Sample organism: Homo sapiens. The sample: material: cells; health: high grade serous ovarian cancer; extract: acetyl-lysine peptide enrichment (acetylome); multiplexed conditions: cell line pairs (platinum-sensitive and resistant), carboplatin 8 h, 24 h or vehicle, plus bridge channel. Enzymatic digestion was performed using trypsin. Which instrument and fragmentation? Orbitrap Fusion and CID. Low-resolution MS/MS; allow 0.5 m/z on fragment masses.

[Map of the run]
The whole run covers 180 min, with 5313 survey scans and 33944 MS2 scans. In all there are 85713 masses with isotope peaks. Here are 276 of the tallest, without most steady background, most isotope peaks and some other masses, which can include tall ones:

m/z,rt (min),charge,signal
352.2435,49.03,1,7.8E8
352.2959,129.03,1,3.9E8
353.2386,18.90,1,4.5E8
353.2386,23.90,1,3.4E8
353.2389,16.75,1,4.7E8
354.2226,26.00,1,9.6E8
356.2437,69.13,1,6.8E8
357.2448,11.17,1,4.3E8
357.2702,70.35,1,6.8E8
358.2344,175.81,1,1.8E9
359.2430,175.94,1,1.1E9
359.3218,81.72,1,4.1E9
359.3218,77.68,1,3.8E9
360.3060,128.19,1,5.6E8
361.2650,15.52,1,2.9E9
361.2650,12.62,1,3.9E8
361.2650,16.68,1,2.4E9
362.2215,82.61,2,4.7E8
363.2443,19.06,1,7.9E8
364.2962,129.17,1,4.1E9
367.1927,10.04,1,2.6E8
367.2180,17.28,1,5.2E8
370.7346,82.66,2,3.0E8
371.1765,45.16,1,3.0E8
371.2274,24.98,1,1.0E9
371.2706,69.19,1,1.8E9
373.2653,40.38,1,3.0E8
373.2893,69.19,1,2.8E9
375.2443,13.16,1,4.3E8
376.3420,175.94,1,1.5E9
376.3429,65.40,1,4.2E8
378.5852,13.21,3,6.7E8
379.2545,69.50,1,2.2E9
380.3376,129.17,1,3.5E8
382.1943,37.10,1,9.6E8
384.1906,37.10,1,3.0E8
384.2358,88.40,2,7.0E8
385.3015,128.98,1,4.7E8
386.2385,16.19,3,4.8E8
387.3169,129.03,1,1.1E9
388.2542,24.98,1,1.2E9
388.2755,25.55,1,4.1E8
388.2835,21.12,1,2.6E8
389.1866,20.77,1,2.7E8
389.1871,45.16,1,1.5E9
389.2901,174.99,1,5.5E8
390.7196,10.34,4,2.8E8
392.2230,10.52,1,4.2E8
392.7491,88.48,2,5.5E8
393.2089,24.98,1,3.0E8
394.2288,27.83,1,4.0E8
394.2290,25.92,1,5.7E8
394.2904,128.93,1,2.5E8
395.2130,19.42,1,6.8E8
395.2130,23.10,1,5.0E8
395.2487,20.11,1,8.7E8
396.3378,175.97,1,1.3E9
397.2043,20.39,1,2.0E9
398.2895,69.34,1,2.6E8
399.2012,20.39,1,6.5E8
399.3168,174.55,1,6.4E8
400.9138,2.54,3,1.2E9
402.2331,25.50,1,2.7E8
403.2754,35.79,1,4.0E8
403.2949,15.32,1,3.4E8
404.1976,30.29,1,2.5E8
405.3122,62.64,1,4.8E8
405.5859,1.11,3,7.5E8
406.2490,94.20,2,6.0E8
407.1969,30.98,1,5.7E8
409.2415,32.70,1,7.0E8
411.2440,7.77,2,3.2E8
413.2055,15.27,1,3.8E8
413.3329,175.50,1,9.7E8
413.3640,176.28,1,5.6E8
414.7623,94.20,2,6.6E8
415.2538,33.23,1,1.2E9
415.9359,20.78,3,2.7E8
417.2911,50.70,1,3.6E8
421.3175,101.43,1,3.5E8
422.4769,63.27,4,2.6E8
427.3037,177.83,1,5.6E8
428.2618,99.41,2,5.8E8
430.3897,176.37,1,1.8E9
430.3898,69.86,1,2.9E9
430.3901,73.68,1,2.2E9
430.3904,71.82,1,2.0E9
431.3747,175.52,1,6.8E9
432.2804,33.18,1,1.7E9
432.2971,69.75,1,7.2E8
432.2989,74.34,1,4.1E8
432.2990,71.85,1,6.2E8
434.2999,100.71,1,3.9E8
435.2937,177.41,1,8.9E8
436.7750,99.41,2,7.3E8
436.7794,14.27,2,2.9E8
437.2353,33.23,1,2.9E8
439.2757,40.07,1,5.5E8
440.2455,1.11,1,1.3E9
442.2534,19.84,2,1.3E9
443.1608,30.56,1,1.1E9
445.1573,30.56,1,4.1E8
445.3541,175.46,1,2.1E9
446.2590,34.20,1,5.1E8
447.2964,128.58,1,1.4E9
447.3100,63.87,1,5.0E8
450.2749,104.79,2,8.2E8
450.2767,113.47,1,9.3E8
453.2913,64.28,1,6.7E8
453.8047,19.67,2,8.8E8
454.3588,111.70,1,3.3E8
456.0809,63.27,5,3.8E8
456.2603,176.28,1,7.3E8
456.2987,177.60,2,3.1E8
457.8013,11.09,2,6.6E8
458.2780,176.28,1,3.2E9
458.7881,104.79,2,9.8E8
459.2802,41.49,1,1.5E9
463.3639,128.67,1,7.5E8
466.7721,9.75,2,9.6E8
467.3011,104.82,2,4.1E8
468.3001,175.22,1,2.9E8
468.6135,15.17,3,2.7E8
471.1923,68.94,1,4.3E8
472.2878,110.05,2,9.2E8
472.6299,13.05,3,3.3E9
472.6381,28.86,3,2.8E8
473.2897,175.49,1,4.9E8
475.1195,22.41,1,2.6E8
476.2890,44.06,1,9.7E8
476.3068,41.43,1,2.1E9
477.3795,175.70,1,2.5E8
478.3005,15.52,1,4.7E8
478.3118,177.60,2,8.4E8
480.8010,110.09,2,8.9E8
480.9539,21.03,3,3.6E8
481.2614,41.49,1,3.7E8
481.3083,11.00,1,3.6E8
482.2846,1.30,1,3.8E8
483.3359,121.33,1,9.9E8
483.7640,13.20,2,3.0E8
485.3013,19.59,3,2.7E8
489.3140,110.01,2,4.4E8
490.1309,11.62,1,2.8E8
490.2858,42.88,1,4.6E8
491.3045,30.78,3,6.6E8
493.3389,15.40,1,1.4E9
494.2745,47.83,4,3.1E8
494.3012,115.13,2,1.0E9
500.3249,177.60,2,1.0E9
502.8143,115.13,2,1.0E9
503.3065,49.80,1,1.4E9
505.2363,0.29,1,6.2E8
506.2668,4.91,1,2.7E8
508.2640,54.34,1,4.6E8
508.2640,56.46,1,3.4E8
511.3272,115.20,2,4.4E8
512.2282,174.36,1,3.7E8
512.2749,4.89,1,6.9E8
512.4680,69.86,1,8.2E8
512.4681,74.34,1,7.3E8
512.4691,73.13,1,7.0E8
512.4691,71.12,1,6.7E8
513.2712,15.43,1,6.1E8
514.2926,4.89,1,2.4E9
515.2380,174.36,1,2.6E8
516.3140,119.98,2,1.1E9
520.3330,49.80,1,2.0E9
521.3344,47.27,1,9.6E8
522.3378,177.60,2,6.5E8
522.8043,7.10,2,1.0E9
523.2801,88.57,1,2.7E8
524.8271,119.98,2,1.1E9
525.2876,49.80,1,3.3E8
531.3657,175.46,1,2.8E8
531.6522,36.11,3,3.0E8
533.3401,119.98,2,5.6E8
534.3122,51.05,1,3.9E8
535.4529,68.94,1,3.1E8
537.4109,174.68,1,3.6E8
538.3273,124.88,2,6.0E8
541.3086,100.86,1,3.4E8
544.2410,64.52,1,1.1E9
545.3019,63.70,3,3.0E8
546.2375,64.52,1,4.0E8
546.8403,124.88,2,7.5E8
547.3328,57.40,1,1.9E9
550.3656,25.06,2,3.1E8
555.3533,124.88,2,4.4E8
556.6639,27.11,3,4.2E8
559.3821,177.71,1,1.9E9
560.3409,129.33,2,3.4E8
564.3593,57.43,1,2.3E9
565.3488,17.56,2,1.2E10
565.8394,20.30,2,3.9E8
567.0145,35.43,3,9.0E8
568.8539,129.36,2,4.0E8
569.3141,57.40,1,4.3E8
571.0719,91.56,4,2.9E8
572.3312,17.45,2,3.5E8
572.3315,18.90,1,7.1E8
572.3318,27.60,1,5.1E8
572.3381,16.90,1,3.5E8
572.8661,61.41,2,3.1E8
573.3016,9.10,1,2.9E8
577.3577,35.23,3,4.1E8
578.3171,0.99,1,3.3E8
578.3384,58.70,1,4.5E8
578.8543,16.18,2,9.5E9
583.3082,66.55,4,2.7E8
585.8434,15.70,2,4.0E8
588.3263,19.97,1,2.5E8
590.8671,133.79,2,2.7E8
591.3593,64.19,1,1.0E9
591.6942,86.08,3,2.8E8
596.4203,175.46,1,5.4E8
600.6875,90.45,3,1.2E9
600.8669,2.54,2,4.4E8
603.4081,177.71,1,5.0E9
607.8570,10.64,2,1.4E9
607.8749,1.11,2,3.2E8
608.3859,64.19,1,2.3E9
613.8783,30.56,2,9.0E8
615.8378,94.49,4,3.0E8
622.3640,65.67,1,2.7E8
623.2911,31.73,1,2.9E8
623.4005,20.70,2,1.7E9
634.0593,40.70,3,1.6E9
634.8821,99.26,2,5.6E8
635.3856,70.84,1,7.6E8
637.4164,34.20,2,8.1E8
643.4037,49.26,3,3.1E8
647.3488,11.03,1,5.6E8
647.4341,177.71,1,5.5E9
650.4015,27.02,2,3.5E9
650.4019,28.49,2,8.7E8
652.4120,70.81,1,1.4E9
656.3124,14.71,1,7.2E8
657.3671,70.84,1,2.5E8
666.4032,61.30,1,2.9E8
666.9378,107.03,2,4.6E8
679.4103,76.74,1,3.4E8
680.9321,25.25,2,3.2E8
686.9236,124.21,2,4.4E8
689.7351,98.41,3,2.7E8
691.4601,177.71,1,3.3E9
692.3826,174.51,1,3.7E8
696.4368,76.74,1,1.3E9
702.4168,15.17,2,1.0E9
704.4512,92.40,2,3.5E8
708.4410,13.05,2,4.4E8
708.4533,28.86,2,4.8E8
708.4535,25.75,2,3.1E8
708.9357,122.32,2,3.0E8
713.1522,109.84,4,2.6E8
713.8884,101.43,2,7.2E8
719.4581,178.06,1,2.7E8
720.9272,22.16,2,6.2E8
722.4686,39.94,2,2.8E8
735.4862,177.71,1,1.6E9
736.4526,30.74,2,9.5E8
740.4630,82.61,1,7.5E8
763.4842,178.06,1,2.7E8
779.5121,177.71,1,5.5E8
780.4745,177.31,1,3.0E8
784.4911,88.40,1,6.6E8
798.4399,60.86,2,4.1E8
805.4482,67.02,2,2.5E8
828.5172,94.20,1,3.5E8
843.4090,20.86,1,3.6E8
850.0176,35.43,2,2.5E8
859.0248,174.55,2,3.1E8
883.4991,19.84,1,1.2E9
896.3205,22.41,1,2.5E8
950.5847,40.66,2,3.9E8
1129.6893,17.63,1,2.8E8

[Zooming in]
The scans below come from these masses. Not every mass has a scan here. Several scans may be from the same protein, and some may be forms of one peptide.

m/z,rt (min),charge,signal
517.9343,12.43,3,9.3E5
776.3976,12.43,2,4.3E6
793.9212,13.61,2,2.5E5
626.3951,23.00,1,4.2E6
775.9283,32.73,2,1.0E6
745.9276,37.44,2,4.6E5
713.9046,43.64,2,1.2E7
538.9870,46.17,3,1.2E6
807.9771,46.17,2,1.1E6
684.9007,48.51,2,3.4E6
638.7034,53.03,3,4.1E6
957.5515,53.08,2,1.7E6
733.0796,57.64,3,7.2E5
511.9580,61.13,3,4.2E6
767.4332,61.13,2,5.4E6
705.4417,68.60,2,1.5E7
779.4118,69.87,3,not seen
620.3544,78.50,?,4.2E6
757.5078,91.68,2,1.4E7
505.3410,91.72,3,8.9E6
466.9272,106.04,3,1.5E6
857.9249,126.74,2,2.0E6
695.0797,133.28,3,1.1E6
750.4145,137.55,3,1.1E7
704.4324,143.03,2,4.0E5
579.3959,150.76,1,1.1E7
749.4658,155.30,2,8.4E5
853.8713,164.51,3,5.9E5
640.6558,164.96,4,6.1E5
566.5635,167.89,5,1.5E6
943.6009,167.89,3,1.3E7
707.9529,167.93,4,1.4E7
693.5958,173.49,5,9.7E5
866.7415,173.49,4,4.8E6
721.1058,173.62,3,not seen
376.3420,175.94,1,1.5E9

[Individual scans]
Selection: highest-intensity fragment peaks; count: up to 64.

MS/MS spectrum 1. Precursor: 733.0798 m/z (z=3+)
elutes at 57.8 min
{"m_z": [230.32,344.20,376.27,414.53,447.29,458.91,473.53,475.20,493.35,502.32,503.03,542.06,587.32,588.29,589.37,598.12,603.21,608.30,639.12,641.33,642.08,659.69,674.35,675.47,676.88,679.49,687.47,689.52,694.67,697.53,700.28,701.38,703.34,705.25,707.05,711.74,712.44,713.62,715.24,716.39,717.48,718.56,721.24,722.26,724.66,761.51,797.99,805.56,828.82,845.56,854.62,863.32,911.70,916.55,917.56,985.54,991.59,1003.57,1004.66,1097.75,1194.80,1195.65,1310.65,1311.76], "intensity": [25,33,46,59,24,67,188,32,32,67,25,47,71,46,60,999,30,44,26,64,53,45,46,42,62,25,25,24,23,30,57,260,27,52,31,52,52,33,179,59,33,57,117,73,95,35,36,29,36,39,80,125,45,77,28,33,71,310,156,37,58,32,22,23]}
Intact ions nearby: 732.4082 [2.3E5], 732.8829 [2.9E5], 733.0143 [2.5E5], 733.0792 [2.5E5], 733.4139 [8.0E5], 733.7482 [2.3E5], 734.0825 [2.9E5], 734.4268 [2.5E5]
Match: (tmt)-SISASK(ac)ASPPGDLQNPK(tmt)
Conf.: almost certain, 99%
Alternatives: -
Peak assignments:
y1	376.27
y2	473.53
y3	587.32
y4	715.24
y8	1097.75
y9	1194.80
y9^2	598.12
y10^2	641.33
y13^2	805.56
b6	845.56
b7	916.55
b8	1003.57
b15^2	863.32
b16^2	911.70
y4 iso1	716.39
b7 iso1	917.56
b8 iso1	1004.66
y9 iso1	1195.65

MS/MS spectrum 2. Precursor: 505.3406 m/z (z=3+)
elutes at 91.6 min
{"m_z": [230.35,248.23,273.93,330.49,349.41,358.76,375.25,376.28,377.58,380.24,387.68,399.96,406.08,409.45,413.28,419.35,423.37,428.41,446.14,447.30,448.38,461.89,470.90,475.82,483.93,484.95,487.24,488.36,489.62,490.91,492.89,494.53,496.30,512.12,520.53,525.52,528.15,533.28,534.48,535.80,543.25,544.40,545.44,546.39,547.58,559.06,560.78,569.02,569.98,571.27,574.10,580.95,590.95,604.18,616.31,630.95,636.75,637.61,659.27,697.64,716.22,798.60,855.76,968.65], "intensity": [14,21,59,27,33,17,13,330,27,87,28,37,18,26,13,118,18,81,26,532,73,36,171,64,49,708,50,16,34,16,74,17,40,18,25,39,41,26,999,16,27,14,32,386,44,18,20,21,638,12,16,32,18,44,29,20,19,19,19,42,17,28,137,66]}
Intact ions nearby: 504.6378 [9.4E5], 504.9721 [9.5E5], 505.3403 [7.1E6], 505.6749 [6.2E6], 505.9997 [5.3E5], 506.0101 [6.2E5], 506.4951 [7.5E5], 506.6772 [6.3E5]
Match: (tmt)-LALK(ac)TGIVAK(tmt)
Conf.: almost certain, 99%
Alternatives: -
Peak assignments:
y1	376.28
y2	447.30
y3	546.39
y6^2	409.45
b5	798.60
b5^2	399.96
b6^2	428.41
b7	968.65
b7^2	484.95
b8^2	534.48
b9^2	569.98
b6-H2O^2	419.35
y2 iso1	448.38
y3 iso1	547.58

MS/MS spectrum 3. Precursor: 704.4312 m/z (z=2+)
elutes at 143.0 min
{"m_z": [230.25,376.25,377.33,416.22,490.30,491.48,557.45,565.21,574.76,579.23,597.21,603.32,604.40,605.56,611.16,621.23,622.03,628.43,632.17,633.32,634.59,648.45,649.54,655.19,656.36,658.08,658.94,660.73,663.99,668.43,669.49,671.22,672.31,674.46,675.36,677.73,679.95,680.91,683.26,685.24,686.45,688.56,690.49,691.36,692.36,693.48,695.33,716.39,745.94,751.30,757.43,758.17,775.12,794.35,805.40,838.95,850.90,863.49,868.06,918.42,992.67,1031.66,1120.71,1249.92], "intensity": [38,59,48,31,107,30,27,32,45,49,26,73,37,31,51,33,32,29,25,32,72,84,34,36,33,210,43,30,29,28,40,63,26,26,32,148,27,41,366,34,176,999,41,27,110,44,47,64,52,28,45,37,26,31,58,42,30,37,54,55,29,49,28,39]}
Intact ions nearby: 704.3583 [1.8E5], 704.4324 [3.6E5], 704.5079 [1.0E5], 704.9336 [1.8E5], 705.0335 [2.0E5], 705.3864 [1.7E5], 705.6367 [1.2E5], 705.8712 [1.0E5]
Match: (tmt)-FIIIFEQIR
Conf.: highly likely, 90%
Alternatives: -
Peak assignments:
y3	416.22
y5	692.36
y6	805.40
y7	918.42
y8	1031.66
b2	490.30
b3	603.32
b4	716.39
b5	863.49
b6	992.67
b7	1120.71
y5-H2O	674.46
y5-NH3	675.36
a4	688.56
b2 iso1	491.48
b3 iso1	604.40
y5 iso1	693.48

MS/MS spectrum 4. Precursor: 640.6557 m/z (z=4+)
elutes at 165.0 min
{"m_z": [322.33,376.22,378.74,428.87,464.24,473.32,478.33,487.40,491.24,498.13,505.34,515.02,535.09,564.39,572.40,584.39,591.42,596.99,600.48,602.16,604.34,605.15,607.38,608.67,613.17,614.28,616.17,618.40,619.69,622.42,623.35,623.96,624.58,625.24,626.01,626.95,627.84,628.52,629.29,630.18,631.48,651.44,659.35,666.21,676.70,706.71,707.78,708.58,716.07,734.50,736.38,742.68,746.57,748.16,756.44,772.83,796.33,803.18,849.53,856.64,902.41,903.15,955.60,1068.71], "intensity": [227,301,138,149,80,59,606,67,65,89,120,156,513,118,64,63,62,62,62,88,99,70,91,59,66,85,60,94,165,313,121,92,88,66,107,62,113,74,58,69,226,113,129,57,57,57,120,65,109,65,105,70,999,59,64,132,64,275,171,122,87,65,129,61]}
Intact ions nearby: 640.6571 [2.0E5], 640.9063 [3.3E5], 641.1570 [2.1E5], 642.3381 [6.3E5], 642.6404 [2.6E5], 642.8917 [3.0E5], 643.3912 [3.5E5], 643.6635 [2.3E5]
Match: (tmt)-VTIAQGGVLPNIQAVLLPK(ac)K(tmt)
Conf.: highly likely, 90%
Alternatives: -
Peak assignments:
y1	376.22
y3^2	322.33
y4	756.44
y4^2	378.74
y8^2	584.39
y11^2	746.57
y11^3	498.13
y12^2	803.18
b4	614.28
b5	742.68
b7	856.64
b8	955.60
b8^2	478.33
b9	1068.71
b9^2	535.09
b11-H2O^2	631.48

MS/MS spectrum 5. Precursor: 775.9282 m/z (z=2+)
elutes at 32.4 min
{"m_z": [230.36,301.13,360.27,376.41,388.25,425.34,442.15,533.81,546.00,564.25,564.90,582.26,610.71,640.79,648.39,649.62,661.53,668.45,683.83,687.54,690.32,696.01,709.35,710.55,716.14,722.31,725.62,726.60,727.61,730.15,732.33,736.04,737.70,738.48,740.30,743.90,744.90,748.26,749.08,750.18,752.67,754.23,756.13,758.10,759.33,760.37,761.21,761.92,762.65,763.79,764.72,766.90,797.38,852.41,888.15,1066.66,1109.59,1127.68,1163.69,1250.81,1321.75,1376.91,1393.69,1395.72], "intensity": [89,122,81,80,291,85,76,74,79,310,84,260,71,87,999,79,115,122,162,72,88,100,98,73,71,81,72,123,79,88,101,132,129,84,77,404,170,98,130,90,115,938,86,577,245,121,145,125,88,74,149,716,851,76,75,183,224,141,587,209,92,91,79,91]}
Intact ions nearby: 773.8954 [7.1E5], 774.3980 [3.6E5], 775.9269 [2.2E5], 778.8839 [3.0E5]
Match: (tmt)-ASPPGDLQNPK(ac)R
Conf.: almost certain, 99%
Alternatives: -
Peak assignments:
y3	442.15
y6	797.38
y9	1066.66
y9^2	533.81
y10	1163.69
y11	1250.81
b1	301.13
b2	388.25
b4	582.26
b6	754.23
b9	1109.59
b11	1376.91
y3-NH3	425.34
b4-H2O	564.25
a2	360.27
parent-H2O^2	766.90

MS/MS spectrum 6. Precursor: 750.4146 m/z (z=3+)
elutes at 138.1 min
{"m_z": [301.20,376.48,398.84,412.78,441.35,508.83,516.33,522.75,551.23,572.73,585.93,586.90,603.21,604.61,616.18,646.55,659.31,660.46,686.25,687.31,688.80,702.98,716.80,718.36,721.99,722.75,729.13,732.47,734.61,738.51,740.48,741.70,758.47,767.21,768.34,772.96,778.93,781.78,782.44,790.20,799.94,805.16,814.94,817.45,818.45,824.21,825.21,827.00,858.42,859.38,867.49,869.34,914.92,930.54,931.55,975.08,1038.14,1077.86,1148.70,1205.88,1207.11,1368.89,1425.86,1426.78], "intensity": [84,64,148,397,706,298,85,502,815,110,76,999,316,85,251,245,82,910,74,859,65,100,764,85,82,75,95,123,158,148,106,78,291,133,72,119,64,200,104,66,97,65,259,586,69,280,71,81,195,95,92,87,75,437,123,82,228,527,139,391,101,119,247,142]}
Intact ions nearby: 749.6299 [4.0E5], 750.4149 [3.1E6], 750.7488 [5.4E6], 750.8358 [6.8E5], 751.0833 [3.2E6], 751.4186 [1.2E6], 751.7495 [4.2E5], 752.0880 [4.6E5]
Match: (tmt)-APFAAHGYGAFLTLSILDR
Conf.: almost certain, 99%
Alternatives: -
Peak assignments:
y4	516.33
y7	817.45
y8	930.54
y9	1077.86
y10	1148.70
y11	1205.88
y12	1368.89
y13	1425.86
y14^2	781.78
y18^2	975.08
b1	301.20
b4	616.18
b5	687.31
b6^2	412.78
b7^2	441.35
b8^2	522.75
b9^2	551.23
b10^2	586.90
b11^2	660.46
b12^2	716.80
b13^2	767.21
b15^2	867.49
b18^2	1038.14
y14-H2O^2	772.96
b13-H2O^2	758.47
b14-H2O^2	814.94
b15-H2O^2	858.42
b16-H2O^2	914.92
a5	659.31
y5 or y11^2	603.21
b14^2 or b6	824.21
y7 iso1	818.45
y8 iso1	931.55
y13 iso1	1426.78

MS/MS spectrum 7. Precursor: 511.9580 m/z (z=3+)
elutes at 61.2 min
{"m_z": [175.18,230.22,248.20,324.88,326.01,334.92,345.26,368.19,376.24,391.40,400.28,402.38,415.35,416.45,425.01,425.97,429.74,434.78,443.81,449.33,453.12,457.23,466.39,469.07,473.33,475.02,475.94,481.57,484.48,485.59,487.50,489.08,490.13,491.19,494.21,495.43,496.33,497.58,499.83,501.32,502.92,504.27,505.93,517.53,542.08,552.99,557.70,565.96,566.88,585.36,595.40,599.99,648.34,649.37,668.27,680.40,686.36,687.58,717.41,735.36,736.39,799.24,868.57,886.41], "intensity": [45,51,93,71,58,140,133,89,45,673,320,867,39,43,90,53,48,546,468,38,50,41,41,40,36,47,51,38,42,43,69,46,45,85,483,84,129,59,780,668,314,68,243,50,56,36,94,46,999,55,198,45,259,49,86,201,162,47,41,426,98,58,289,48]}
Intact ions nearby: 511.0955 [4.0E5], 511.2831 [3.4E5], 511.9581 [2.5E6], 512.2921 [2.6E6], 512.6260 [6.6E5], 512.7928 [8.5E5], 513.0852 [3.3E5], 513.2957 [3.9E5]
Match: (tmt)-GGPGSTLSFVGK(ac)R
Conf.: almost certain, 99%
Alternatives: -
Peak assignments:
y1	175.18
y2	345.26
y3	402.38
y4	501.32
y5	648.34
y6	735.36
y6^2	368.19
y7^2	425.01
b5	585.36
b6	686.36
b7^2	400.28
b8	886.41
b8^2	443.81
b10^2	566.88
b11^2	595.40
b12^2	680.40
y6-H2O	717.41
b6-H2O	668.27
b6-H2O^2	334.92
b7-H2O^2	391.40
b8-H2O	868.57
b8-H2O^2	434.78
parent-H2O^3	505.93
y5 iso1	649.37
y6 iso1	736.39

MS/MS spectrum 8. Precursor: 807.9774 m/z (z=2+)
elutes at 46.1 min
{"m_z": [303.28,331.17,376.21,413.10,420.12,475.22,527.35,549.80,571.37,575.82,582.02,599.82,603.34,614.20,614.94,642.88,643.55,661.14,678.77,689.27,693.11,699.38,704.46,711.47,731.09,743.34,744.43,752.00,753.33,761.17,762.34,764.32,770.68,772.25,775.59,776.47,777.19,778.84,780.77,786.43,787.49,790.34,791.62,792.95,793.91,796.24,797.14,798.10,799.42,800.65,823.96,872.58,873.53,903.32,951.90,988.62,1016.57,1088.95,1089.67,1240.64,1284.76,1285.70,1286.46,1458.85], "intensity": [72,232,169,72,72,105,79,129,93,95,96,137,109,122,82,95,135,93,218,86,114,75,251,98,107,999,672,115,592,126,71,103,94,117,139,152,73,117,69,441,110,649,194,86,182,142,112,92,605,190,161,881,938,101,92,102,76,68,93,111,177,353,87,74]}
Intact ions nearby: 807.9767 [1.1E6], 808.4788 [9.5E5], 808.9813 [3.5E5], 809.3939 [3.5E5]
Match: (tmt)-TPVTDPATGAVK(tmt)
Conf.: almost certain, 99%
Alternatives: -
Peak assignments:
y1	376.21
y2	475.22
y4	603.34
y5	704.46
y6	775.59
y7	872.58
y11	1284.76
y11^2	642.88
b1	331.17
b3	527.35
b5	743.34
a1	303.28
parent-H2O^2	799.42

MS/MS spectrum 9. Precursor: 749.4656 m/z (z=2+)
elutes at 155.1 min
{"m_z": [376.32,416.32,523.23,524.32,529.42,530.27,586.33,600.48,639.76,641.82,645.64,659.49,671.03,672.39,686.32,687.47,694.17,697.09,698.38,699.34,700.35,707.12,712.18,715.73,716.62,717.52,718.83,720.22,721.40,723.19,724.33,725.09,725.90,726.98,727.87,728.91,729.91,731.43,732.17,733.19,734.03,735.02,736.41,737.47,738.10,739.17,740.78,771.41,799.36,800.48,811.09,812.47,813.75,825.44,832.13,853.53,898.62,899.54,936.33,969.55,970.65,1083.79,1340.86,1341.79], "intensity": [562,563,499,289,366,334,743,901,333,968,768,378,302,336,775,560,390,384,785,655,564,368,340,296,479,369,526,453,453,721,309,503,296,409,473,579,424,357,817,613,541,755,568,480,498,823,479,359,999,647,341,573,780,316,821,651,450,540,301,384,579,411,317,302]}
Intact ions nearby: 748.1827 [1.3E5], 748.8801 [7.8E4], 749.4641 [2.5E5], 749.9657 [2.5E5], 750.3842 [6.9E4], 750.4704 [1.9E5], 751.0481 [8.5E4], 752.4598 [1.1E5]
Match: (tmt)-WLAVLYFK(tmt)
Conf.: almost certain, 99%
Alternatives: -
Peak assignments:
y1	376.32
y2	523.23
y3	686.32
y4	799.36
y5	898.62
y6	969.55
b1	416.32
b2	529.42
b3	600.48
b5	812.47
parent-H2O^2	740.78
y4 iso1	800.48

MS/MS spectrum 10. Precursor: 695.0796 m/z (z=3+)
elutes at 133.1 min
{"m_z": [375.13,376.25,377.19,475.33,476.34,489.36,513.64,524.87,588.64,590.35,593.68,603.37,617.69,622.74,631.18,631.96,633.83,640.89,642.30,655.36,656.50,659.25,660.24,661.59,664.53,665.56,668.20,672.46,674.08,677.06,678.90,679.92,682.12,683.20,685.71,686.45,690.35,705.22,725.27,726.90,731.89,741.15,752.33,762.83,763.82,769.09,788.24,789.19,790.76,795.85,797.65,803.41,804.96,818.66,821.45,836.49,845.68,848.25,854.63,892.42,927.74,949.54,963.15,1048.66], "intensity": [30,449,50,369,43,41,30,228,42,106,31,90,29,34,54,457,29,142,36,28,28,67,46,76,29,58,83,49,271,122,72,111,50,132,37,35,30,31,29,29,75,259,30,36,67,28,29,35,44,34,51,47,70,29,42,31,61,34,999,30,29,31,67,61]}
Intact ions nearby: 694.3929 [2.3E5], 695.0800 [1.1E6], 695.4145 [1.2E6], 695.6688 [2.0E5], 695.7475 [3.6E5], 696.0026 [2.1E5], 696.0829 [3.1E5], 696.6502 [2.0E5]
Match: (tmt)-YITTIAGVMTLSQVK(tmt)
Conf.: almost certain, 99%
Alternatives: -
Peak assignments:
y1	376.25
y2	475.33
y3	603.37
y10^2	631.96
b5	821.45
b6	892.42
b7	949.54
b8	1048.66
b8^2	524.87
b9^2	590.35
b10^2	640.89
b12^2	741.15
b14^2	854.63
y1 iso1	377.19
y2 iso1	476.34

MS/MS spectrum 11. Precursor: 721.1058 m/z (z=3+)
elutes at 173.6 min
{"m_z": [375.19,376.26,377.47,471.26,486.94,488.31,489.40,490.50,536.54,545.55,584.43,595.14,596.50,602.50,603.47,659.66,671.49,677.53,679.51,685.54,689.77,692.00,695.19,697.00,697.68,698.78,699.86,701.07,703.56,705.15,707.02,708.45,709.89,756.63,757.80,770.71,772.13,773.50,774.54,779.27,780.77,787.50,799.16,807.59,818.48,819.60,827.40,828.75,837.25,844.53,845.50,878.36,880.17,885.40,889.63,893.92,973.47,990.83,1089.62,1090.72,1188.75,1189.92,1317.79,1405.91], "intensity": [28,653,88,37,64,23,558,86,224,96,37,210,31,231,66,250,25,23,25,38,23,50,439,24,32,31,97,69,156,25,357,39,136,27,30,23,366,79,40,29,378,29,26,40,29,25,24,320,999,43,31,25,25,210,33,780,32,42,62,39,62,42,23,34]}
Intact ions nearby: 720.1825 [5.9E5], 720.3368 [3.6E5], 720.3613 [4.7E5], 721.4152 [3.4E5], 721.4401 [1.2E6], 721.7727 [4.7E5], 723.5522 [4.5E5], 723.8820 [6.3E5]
Match: (tmt)-ALEQFATVVEAK(ac)LIK(tmt) selected as M+1
Conf.: highly likely, 95%
Alternatives: -
Peak assignments:
y1	376.26
y2	489.40
y3	602.50
b4	671.49
b5	818.48
b6	889.63
b8	1089.62
b8^2	545.55
b9	1188.75
b9^2	595.14
b10	1317.79
b10^2	659.66
b11^2	695.19
y3-H2O	584.43
y7^2 or b8-H2O^2	536.54
y2 iso1	490.50
y3 iso1	603.47
b8 iso1	1090.72
b9 iso1	1189.92

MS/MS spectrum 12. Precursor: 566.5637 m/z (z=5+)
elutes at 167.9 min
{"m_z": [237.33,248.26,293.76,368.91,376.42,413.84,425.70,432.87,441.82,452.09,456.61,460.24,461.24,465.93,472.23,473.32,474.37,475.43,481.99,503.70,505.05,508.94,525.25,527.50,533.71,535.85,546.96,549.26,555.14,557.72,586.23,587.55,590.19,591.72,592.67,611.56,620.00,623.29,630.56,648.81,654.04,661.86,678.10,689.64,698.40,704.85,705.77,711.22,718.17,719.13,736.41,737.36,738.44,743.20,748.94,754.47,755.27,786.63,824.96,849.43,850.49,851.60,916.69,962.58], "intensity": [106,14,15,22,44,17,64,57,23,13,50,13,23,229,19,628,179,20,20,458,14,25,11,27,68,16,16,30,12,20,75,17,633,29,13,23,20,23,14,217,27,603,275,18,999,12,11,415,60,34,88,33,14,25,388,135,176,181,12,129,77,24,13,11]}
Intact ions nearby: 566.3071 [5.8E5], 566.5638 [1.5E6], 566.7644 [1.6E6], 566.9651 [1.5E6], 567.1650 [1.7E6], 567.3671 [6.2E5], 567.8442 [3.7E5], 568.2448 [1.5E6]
Match: (tmt)-LLGRVTIAQGGVLPNIQAVLLPK(tmt)
Conf.: almost certain, 99%
Alternatives: -
Peak assignments:
y1	376.42
y2	473.32
y2^2	237.33
y10^2	661.86
y11^2	718.17
b8^2	527.50
b10^2	620.00
b11^2	648.81
b12^2	698.40
b13^2	754.47
y2 iso1	474.37

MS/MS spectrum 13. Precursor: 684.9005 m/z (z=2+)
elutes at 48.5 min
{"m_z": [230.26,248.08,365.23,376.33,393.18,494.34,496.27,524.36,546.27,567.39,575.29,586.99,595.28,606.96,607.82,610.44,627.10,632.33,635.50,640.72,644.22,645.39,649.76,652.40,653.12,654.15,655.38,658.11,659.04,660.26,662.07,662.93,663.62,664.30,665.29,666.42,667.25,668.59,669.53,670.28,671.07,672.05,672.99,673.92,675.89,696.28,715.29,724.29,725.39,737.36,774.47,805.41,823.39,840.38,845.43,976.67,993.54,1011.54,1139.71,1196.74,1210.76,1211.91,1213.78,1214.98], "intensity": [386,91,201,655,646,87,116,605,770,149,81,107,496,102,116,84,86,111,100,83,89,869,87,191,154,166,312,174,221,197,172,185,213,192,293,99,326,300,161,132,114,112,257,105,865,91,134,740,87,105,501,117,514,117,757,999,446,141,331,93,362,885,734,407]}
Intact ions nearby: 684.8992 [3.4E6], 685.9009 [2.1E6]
Match: (tmt)-YMAEVK(ac)K(tmt)
Conf.: almost certain, 99%
Alternatives: -
Peak assignments:
y1	376.33
y2	546.27
y3	645.39
y4	774.47
y5	845.43
y6	976.67
b1	393.18
b2	524.36
b3	595.28
b4	724.29
b5	823.39
b6	993.54
b5-H2O	805.41
a1	365.23
a2	496.27
a3	567.39
parent-H2O^2	675.89
b4 iso1	725.39

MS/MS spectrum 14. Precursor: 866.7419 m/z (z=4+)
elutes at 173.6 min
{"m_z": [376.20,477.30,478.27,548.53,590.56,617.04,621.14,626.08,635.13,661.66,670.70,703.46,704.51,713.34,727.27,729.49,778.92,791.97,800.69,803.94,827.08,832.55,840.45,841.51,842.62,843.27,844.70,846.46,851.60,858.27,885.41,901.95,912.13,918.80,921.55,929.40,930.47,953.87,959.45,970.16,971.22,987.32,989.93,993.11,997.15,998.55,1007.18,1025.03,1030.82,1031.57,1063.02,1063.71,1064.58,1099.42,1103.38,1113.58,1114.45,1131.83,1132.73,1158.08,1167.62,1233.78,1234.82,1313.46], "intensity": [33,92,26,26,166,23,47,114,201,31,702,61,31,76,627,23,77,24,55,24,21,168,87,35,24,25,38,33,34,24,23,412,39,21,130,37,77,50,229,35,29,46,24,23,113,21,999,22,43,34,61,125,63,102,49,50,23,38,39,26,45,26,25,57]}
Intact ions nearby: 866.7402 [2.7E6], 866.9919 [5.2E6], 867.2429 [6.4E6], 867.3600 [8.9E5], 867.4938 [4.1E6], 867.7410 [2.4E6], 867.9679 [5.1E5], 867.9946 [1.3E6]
Match: (tmt)-VTWLAETTHALPIPVIC(cam)VTYEHLITK(tmt)
Conf.: almost certain, 99%
Alternatives: -
Peak assignments:
y1	376.20
y2	477.30
y3	590.56
y4	703.46
y5	840.45
y7	1132.73
y8	1233.78
y13^2	901.95
b4	729.49
b6	929.40
b9^2	635.13
b10^2	670.70
b11^2	727.27
b8-H2O	1113.58
b9-H2O^2	626.08
y2 iso1	478.27
y4 iso1	704.51
y5 iso1	841.51
b8-H2O iso1	1114.45

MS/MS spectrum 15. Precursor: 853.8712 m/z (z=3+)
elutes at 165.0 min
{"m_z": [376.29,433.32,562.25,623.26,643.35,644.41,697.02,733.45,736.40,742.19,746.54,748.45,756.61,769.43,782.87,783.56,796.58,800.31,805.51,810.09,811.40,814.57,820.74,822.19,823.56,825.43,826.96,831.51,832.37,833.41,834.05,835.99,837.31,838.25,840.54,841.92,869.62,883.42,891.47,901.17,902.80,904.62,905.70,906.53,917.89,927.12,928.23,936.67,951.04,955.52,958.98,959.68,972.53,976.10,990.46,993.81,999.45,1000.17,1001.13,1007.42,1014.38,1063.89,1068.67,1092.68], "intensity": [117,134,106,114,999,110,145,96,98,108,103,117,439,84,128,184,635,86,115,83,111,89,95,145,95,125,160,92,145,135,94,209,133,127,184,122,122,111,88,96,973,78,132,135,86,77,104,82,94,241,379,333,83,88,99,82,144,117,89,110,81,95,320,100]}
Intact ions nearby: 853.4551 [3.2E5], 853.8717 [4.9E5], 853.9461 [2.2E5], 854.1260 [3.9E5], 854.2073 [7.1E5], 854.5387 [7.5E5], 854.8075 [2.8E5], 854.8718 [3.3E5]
The same neutral mass as scan 4, at another charge and at about the same time. Recurring here: scan 4's b8, b9, y1, y4 and y11^2.
Match: (tmt)-VTIAQGGVLPNIQAVLLPK(ac)K(tmt)
Conf.: highly likely, 90%
Alternatives: -
Peak assignments:
y1	376.29
y3	643.35
y4	756.61
y5	869.62
y11^2	746.54
b8	955.52
b9	1068.67
b12^2	697.02
b14^2	796.58
b16^2	902.80
b17^2	958.98
b19^2	1092.68
y3 iso1	644.41

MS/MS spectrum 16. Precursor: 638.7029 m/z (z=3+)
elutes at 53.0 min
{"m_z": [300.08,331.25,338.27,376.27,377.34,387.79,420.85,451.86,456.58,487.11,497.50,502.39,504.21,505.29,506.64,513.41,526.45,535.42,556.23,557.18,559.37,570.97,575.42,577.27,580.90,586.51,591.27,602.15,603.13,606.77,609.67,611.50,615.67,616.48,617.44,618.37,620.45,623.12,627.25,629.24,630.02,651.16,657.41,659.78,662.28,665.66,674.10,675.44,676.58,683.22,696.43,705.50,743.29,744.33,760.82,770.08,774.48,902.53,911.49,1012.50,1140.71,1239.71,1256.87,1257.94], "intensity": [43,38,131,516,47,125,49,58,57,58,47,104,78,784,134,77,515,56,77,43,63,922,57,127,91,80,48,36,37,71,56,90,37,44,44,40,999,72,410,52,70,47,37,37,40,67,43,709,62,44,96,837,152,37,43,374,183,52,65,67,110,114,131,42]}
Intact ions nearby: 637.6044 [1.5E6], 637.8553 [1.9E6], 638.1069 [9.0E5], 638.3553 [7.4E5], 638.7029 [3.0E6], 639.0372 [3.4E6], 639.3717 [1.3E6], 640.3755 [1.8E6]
Against scan 8, this peptide measures about 299.15 Da heavier. Recurring here: that scan's b1, b5 and y1. Moved by the same mass: that scan's y2 to 774.48 (y4 here), y4 to 902.53 (y6 here).
Match: (tmt)-TPVTDPATGAVK(ac)EK(tmt)
Conf.: almost certain, 99%
Alternatives: -
Peak assignments:
y1	376.27
y2	505.29
y3	675.44
y3^2	338.27
y4	774.48
y4^2	387.79
y6	902.53
y6^2	451.86
y7^2	502.39
y9^2	586.51
b1	331.25
b5	743.29
b7	911.49
b8	1012.50
b8^2	506.64
b9^2	535.42
b10	1140.71
b10^2	570.97
b11	1239.71
b11^2	620.45
b12^2	705.50
b13^2	770.08
y3-H2O	657.41
y9-H2O^2	577.27
b9-H2O^2	526.45
b11-H2O^2	611.50
b12-H2O^2	696.43
y1 iso1	377.34
y3 iso1	676.58
b5 iso1	744.33

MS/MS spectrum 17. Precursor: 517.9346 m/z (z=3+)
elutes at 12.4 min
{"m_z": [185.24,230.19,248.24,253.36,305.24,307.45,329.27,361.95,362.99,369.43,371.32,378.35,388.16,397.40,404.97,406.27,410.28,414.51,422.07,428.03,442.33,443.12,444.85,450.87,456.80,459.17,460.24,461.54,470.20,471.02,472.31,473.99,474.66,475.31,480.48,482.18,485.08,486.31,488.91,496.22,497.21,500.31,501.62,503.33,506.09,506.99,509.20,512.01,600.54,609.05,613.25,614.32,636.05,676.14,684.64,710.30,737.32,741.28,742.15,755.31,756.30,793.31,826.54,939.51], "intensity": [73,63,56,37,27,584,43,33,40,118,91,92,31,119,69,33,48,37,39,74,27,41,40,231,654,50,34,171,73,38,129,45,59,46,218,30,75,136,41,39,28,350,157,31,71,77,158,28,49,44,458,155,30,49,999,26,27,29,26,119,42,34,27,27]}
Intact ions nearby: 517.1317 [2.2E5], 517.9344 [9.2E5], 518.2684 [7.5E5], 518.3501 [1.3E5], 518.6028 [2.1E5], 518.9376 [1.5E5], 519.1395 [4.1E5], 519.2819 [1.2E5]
Match: (ac)-AAPAQQTTQPGGGK(ac)R
Conf.: almost certain, 98%
Alternatives: -
Peak assignments:
y4	459.17
y6	613.25
y6^2	307.45
y7	741.28
y7^2	371.32
y9^2	472.31
y11^2	600.54
y12^2	636.05
y13^2	684.64
y13^3	456.80
y14^3	480.48
b2	185.24
b7	710.30
b9	939.51
b8-H2O^2	397.40
b9-H2O^2	461.54
y6 iso1	614.32

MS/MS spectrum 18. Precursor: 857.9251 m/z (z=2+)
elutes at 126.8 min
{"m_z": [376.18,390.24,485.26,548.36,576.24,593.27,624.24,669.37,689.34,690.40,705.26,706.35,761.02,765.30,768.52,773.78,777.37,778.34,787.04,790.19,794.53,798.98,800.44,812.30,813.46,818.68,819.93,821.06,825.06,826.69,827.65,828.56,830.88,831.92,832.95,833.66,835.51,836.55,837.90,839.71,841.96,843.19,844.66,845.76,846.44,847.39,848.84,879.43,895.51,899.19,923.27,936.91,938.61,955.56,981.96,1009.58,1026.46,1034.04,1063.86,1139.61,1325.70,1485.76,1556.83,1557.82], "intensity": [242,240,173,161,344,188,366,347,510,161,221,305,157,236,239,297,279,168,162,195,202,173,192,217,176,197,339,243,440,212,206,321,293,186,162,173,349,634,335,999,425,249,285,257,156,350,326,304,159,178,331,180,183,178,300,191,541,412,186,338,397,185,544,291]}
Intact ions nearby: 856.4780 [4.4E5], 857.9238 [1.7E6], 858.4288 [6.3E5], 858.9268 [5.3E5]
Match: (tmt)-C(cam)WIFSC(cam)LNVMR
Conf.: almost certain, 99%
Alternatives: -
Peak assignments:
y7	879.43
y8	1026.46
y9	1139.61
y10	1325.70
b1	390.24
b2	576.24
b3	689.34
b4	836.55
a2	548.36
a5	895.51
parent-H2O^2	848.84
b3 iso1	690.40

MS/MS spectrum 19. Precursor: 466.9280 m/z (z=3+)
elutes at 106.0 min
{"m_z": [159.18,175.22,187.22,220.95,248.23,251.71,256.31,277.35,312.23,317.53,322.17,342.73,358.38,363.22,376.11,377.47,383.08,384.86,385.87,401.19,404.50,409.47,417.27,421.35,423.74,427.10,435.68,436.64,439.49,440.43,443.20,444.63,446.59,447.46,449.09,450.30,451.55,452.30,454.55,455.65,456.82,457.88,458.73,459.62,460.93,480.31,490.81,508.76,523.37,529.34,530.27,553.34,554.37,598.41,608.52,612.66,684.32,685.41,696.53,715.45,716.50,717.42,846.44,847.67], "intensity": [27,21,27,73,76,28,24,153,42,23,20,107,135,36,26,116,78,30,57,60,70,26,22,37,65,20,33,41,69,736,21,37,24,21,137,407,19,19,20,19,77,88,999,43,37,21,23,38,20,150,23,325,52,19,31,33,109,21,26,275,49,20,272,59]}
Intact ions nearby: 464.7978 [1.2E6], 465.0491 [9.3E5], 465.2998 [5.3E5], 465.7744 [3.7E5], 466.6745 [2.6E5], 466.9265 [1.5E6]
Match: (tmt)-WLWMLGAHR
Conf.: almost certain, 99%
Alternatives: -
Peak assignments:
y1	175.22
y2	312.23
y4	440.43
y5	553.34
y5^2	277.35
y6	684.32
y6^2	342.73
b2	529.34
b3	715.45
b3^2	358.38
b4	846.44
b4^2	423.74
b5^2	480.31
b6^2	508.76
imm W	159.18
b2 iso1	530.27
y5 iso1	554.37
y6 iso1	685.41
b3 iso1	716.50

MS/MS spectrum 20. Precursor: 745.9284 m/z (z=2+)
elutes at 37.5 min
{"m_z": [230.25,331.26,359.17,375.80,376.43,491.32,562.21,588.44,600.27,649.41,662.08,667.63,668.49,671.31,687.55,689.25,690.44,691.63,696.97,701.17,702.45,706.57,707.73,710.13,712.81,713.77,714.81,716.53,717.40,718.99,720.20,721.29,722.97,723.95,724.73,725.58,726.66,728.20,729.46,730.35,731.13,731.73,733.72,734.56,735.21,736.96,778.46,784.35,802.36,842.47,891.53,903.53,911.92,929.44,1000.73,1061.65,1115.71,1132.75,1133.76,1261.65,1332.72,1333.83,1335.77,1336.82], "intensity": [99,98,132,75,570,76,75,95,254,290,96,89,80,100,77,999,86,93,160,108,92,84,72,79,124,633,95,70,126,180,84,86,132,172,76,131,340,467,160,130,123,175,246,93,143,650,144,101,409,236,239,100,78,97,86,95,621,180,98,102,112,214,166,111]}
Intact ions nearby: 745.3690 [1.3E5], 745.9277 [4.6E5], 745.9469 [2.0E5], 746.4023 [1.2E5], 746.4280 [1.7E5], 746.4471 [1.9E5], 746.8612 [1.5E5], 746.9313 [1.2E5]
Match: (tmt)-EAK(ac)LESADK(tmt)
Conf.: almost certain, 99%
Alternatives: -
Peak assignments:
y1	376.43
y2	491.32
y3	562.21
y4	649.41
y5	778.46
y6	891.53
y7	1061.65
y8	1132.75
b1	359.17
b3	600.27
b4	713.77
b5	842.47
b6	929.44
b7	1000.73
b8	1115.71
a1	331.26
parent-H2O^2	736.96
b4 iso1	714.81
y8 iso1	1133.76

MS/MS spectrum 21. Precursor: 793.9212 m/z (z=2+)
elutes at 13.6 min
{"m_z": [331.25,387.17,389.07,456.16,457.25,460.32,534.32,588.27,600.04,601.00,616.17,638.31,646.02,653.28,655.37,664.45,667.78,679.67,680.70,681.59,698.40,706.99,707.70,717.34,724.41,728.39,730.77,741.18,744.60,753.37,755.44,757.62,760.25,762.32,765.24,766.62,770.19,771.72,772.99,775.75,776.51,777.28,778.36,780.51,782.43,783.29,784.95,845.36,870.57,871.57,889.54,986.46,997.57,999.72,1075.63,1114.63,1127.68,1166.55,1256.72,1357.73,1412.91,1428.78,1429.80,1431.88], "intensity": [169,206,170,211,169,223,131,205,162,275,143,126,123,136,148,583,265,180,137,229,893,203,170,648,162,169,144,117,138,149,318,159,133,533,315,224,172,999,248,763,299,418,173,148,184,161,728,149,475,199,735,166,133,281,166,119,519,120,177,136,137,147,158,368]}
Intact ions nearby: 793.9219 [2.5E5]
Match: (tmt)-TEGAEATPGAQK(ac)R
Conf.: almost certain, 99%
Alternatives: -
Peak assignments:
y6	698.40
y8	870.57
y9	999.72
y11	1127.68
y12	1256.72
b1	331.25
b2	460.32
b4	588.27
b5	717.34
b7	889.54
b8	986.46
b10	1114.63
b12	1412.91
y7-NH3	782.43
parent-H2O^2	784.95
y8 iso1	871.57

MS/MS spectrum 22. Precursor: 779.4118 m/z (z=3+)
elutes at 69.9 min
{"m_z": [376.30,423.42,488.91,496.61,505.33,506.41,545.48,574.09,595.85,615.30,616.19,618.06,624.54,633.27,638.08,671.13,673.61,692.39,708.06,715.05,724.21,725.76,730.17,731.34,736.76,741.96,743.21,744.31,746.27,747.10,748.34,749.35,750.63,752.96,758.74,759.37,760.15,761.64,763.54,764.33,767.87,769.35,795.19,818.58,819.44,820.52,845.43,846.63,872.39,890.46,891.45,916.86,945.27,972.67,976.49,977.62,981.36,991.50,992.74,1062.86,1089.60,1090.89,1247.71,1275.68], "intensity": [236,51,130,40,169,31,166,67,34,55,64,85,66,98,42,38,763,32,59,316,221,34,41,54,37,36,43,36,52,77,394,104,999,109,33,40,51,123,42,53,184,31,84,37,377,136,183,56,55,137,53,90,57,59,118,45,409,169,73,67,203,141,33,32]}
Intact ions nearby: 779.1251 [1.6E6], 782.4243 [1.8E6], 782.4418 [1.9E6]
Match: (tmt)-DSSVGK(ac)MIGQATAADQEK(tmt)
Conf.: almost certain, 99%
Alternatives: -
Peak assignments:
y1	376.30
y2	505.33
y3	633.27
y4	748.34
y5	819.44
y6	890.46
y7	991.50
y9^2	595.85
y10	1247.71
y10^2	624.54
y12^2	746.27
b6	845.43
b7	976.49
b7^2	488.91
b8	1089.60
b8^2	545.48
b11^2	673.61
b12^2	724.21
b13^2	759.37
b14^2	795.19
b16^2	916.86
b17^2	981.36
y4-NH3	731.34
y6-H2O	872.39
b12-H2O^2	715.05
b13-H2O^2	750.63
y2 iso1	506.41
y4 iso1	749.35
y5 iso1	820.52
y6 iso1	891.45
b7 iso1	977.62

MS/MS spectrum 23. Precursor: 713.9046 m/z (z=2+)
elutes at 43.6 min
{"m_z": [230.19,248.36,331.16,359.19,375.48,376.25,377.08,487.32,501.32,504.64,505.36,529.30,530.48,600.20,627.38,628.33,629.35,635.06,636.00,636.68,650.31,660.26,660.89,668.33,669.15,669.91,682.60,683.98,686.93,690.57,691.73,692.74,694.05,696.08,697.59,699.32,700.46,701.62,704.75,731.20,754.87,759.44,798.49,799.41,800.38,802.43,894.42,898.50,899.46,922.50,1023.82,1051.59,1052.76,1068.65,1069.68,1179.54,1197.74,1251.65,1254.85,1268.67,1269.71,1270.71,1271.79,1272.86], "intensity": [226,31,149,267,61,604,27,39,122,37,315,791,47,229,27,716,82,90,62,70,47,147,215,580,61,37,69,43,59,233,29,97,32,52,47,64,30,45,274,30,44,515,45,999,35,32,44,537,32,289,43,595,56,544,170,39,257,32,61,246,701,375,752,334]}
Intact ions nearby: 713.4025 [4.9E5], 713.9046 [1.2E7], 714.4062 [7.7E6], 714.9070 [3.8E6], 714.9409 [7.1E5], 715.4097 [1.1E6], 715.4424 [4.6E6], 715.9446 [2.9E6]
Match: (tmt)-EK(ac)VMYEK(tmt)
Conf.: almost certain, 99%
Alternatives: -
Peak assignments:
y1	376.25
y2	505.36
y3	668.33
y4	799.41
y5	898.50
y6	1068.65
b1	359.19
b2	529.30
b3	628.33
b4	759.44
b5	922.50
b6	1051.59
y2-H2O	487.32
y3-H2O	650.31
a1	331.16
a2	501.32
parent-H2O^2	704.75
y1 iso1	377.08
b2 iso1	530.48
b3 iso1	629.35
y3 iso1	669.15
y4 iso1	800.38
y5 iso1	899.46
b6 iso1	1052.76
y6 iso1	1069.68

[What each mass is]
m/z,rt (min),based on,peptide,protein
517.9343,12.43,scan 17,(ac)-AAPAQQTTQPGGGK(ac)R,THUMPD1
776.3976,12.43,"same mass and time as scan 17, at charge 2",(ac)-AAPAQQTTQPGGGK(ac)R,THUMPD1
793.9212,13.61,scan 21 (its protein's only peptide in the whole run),(tmt)-TEGAEATPGAQK(ac)R,IFI16 (rests on one peptide)
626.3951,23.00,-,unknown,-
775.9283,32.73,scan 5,(tmt)-ASPPGDLQNPK(ac)R,DFFA
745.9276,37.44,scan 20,(tmt)-EAK(ac)LESADK(tmt),THUMPD1
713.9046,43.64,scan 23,(tmt)-EK(ac)VMYEK(tmt),TBCA
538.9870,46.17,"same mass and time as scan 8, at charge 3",(tmt)-TPVTDPATGAVK(tmt),ACADVL
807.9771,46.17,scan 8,(tmt)-TPVTDPATGAVK(tmt),ACADVL
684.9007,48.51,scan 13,(tmt)-YMAEVK(ac)K(tmt),TRIR
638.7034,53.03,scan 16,(tmt)-TPVTDPATGAVK(ac)EK(tmt),ACADVL
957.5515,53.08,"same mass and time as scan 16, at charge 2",(tmt)-TPVTDPATGAVK(ac)EK(tmt),ACADVL
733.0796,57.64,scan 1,(tmt)-SISASK(ac)ASPPGDLQNPK(tmt),DFFA
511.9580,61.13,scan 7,(tmt)-GGPGSTLSFVGK(ac)R,TRIR
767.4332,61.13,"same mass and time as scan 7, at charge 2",(tmt)-GGPGSTLSFVGK(ac)R,TRIR
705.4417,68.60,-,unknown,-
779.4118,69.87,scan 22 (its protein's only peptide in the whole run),(tmt)-DSSVGK(ac)MIGQATAADQEK(tmt),MLLT11 (rests on one peptide)
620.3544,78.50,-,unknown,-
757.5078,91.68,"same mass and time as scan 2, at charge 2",(tmt)-LALK(ac)TGIVAK(tmt),TRIR
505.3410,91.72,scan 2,(tmt)-LALK(ac)TGIVAK(tmt),TRIR
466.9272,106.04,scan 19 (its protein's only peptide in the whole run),(tmt)-WLWMLGAHR,TYW1 (rests on one peptide)
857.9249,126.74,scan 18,(tmt)-C(cam)WIFSC(cam)LNVMR,BLMH
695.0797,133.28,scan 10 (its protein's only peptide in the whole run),(tmt)-YITTIAGVMTLSQVK(tmt),FAS (rests on one peptide)
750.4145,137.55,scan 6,(tmt)-APFAAHGYGAFLTLSILDR,PSMB2
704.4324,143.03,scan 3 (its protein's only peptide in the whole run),(tmt)-FIIIFEQIR,SOAT1 (rests on one peptide)
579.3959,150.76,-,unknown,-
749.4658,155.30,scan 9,(tmt)-WLAVLYFK(tmt),IPO11
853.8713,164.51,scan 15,(tmt)-VTIAQGGVLPNIQAVLLPK(ac)K(tmt),H2AC4 (or a close relative)
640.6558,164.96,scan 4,(tmt)-VTIAQGGVLPNIQAVLLPK(ac)K(tmt),H2AC4 (or a close relative)
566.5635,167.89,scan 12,(tmt)-LLGRVTIAQGGVLPNIQAVLLPK(tmt),H2AC4 (or a close relative)
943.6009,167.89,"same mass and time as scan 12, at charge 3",(tmt)-LLGRVTIAQGGVLPNIQAVLLPK(tmt),H2AC4 (or a close relative)
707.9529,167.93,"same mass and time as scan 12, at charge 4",(tmt)-LLGRVTIAQGGVLPNIQAVLLPK(tmt),H2AC4 (or a close relative)
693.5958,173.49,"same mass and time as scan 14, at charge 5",(tmt)-VTWLAETTHALPIPVIC(cam)VTYEHLITK(tmt),EPRS1
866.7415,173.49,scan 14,(tmt)-VTWLAETTHALPIPVIC(cam)VTYEHLITK(tmt),EPRS1
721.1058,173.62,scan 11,(tmt)-ALEQFATVVEAK(ac)LIK(tmt) selected as M+1,ACADVL
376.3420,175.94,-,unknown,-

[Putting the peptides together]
- Scans 1 and 5: 2 peptides of DNA fragmentation factor subunit alpha (DFFA, O00273). These scans cover residues 308-325 of its 331 residues.
- Scans 2, 7 and 13: 3 peptides of Telomerase RNA component interacting RNase (TRIR, Q9BQ61). These scans cover residues 107-119, 125-134 and 153-159 of its 176 residues.
- Scans 4, 12 and 15: 2 peptides of Histone H2A type 1-B/E (H2AC4, P04908). These scans cover residues 97-120 of its 130 residues. Each could also come from a close relative.
- Scans 8, 11 and 16: 3 peptides of Very long-chain specific acyl-CoA dehydrogenase, mitochondrial (ACADVL, P49748). These scans cover residues 265-278 and 539-553 of its 655 residues.
- Scans 17 and 20: 2 peptides of THUMP domain-containing protein 1 (THUMPD1, Q9NXG2). These scans cover residues 2-16 and 286-294 of its 353 residues.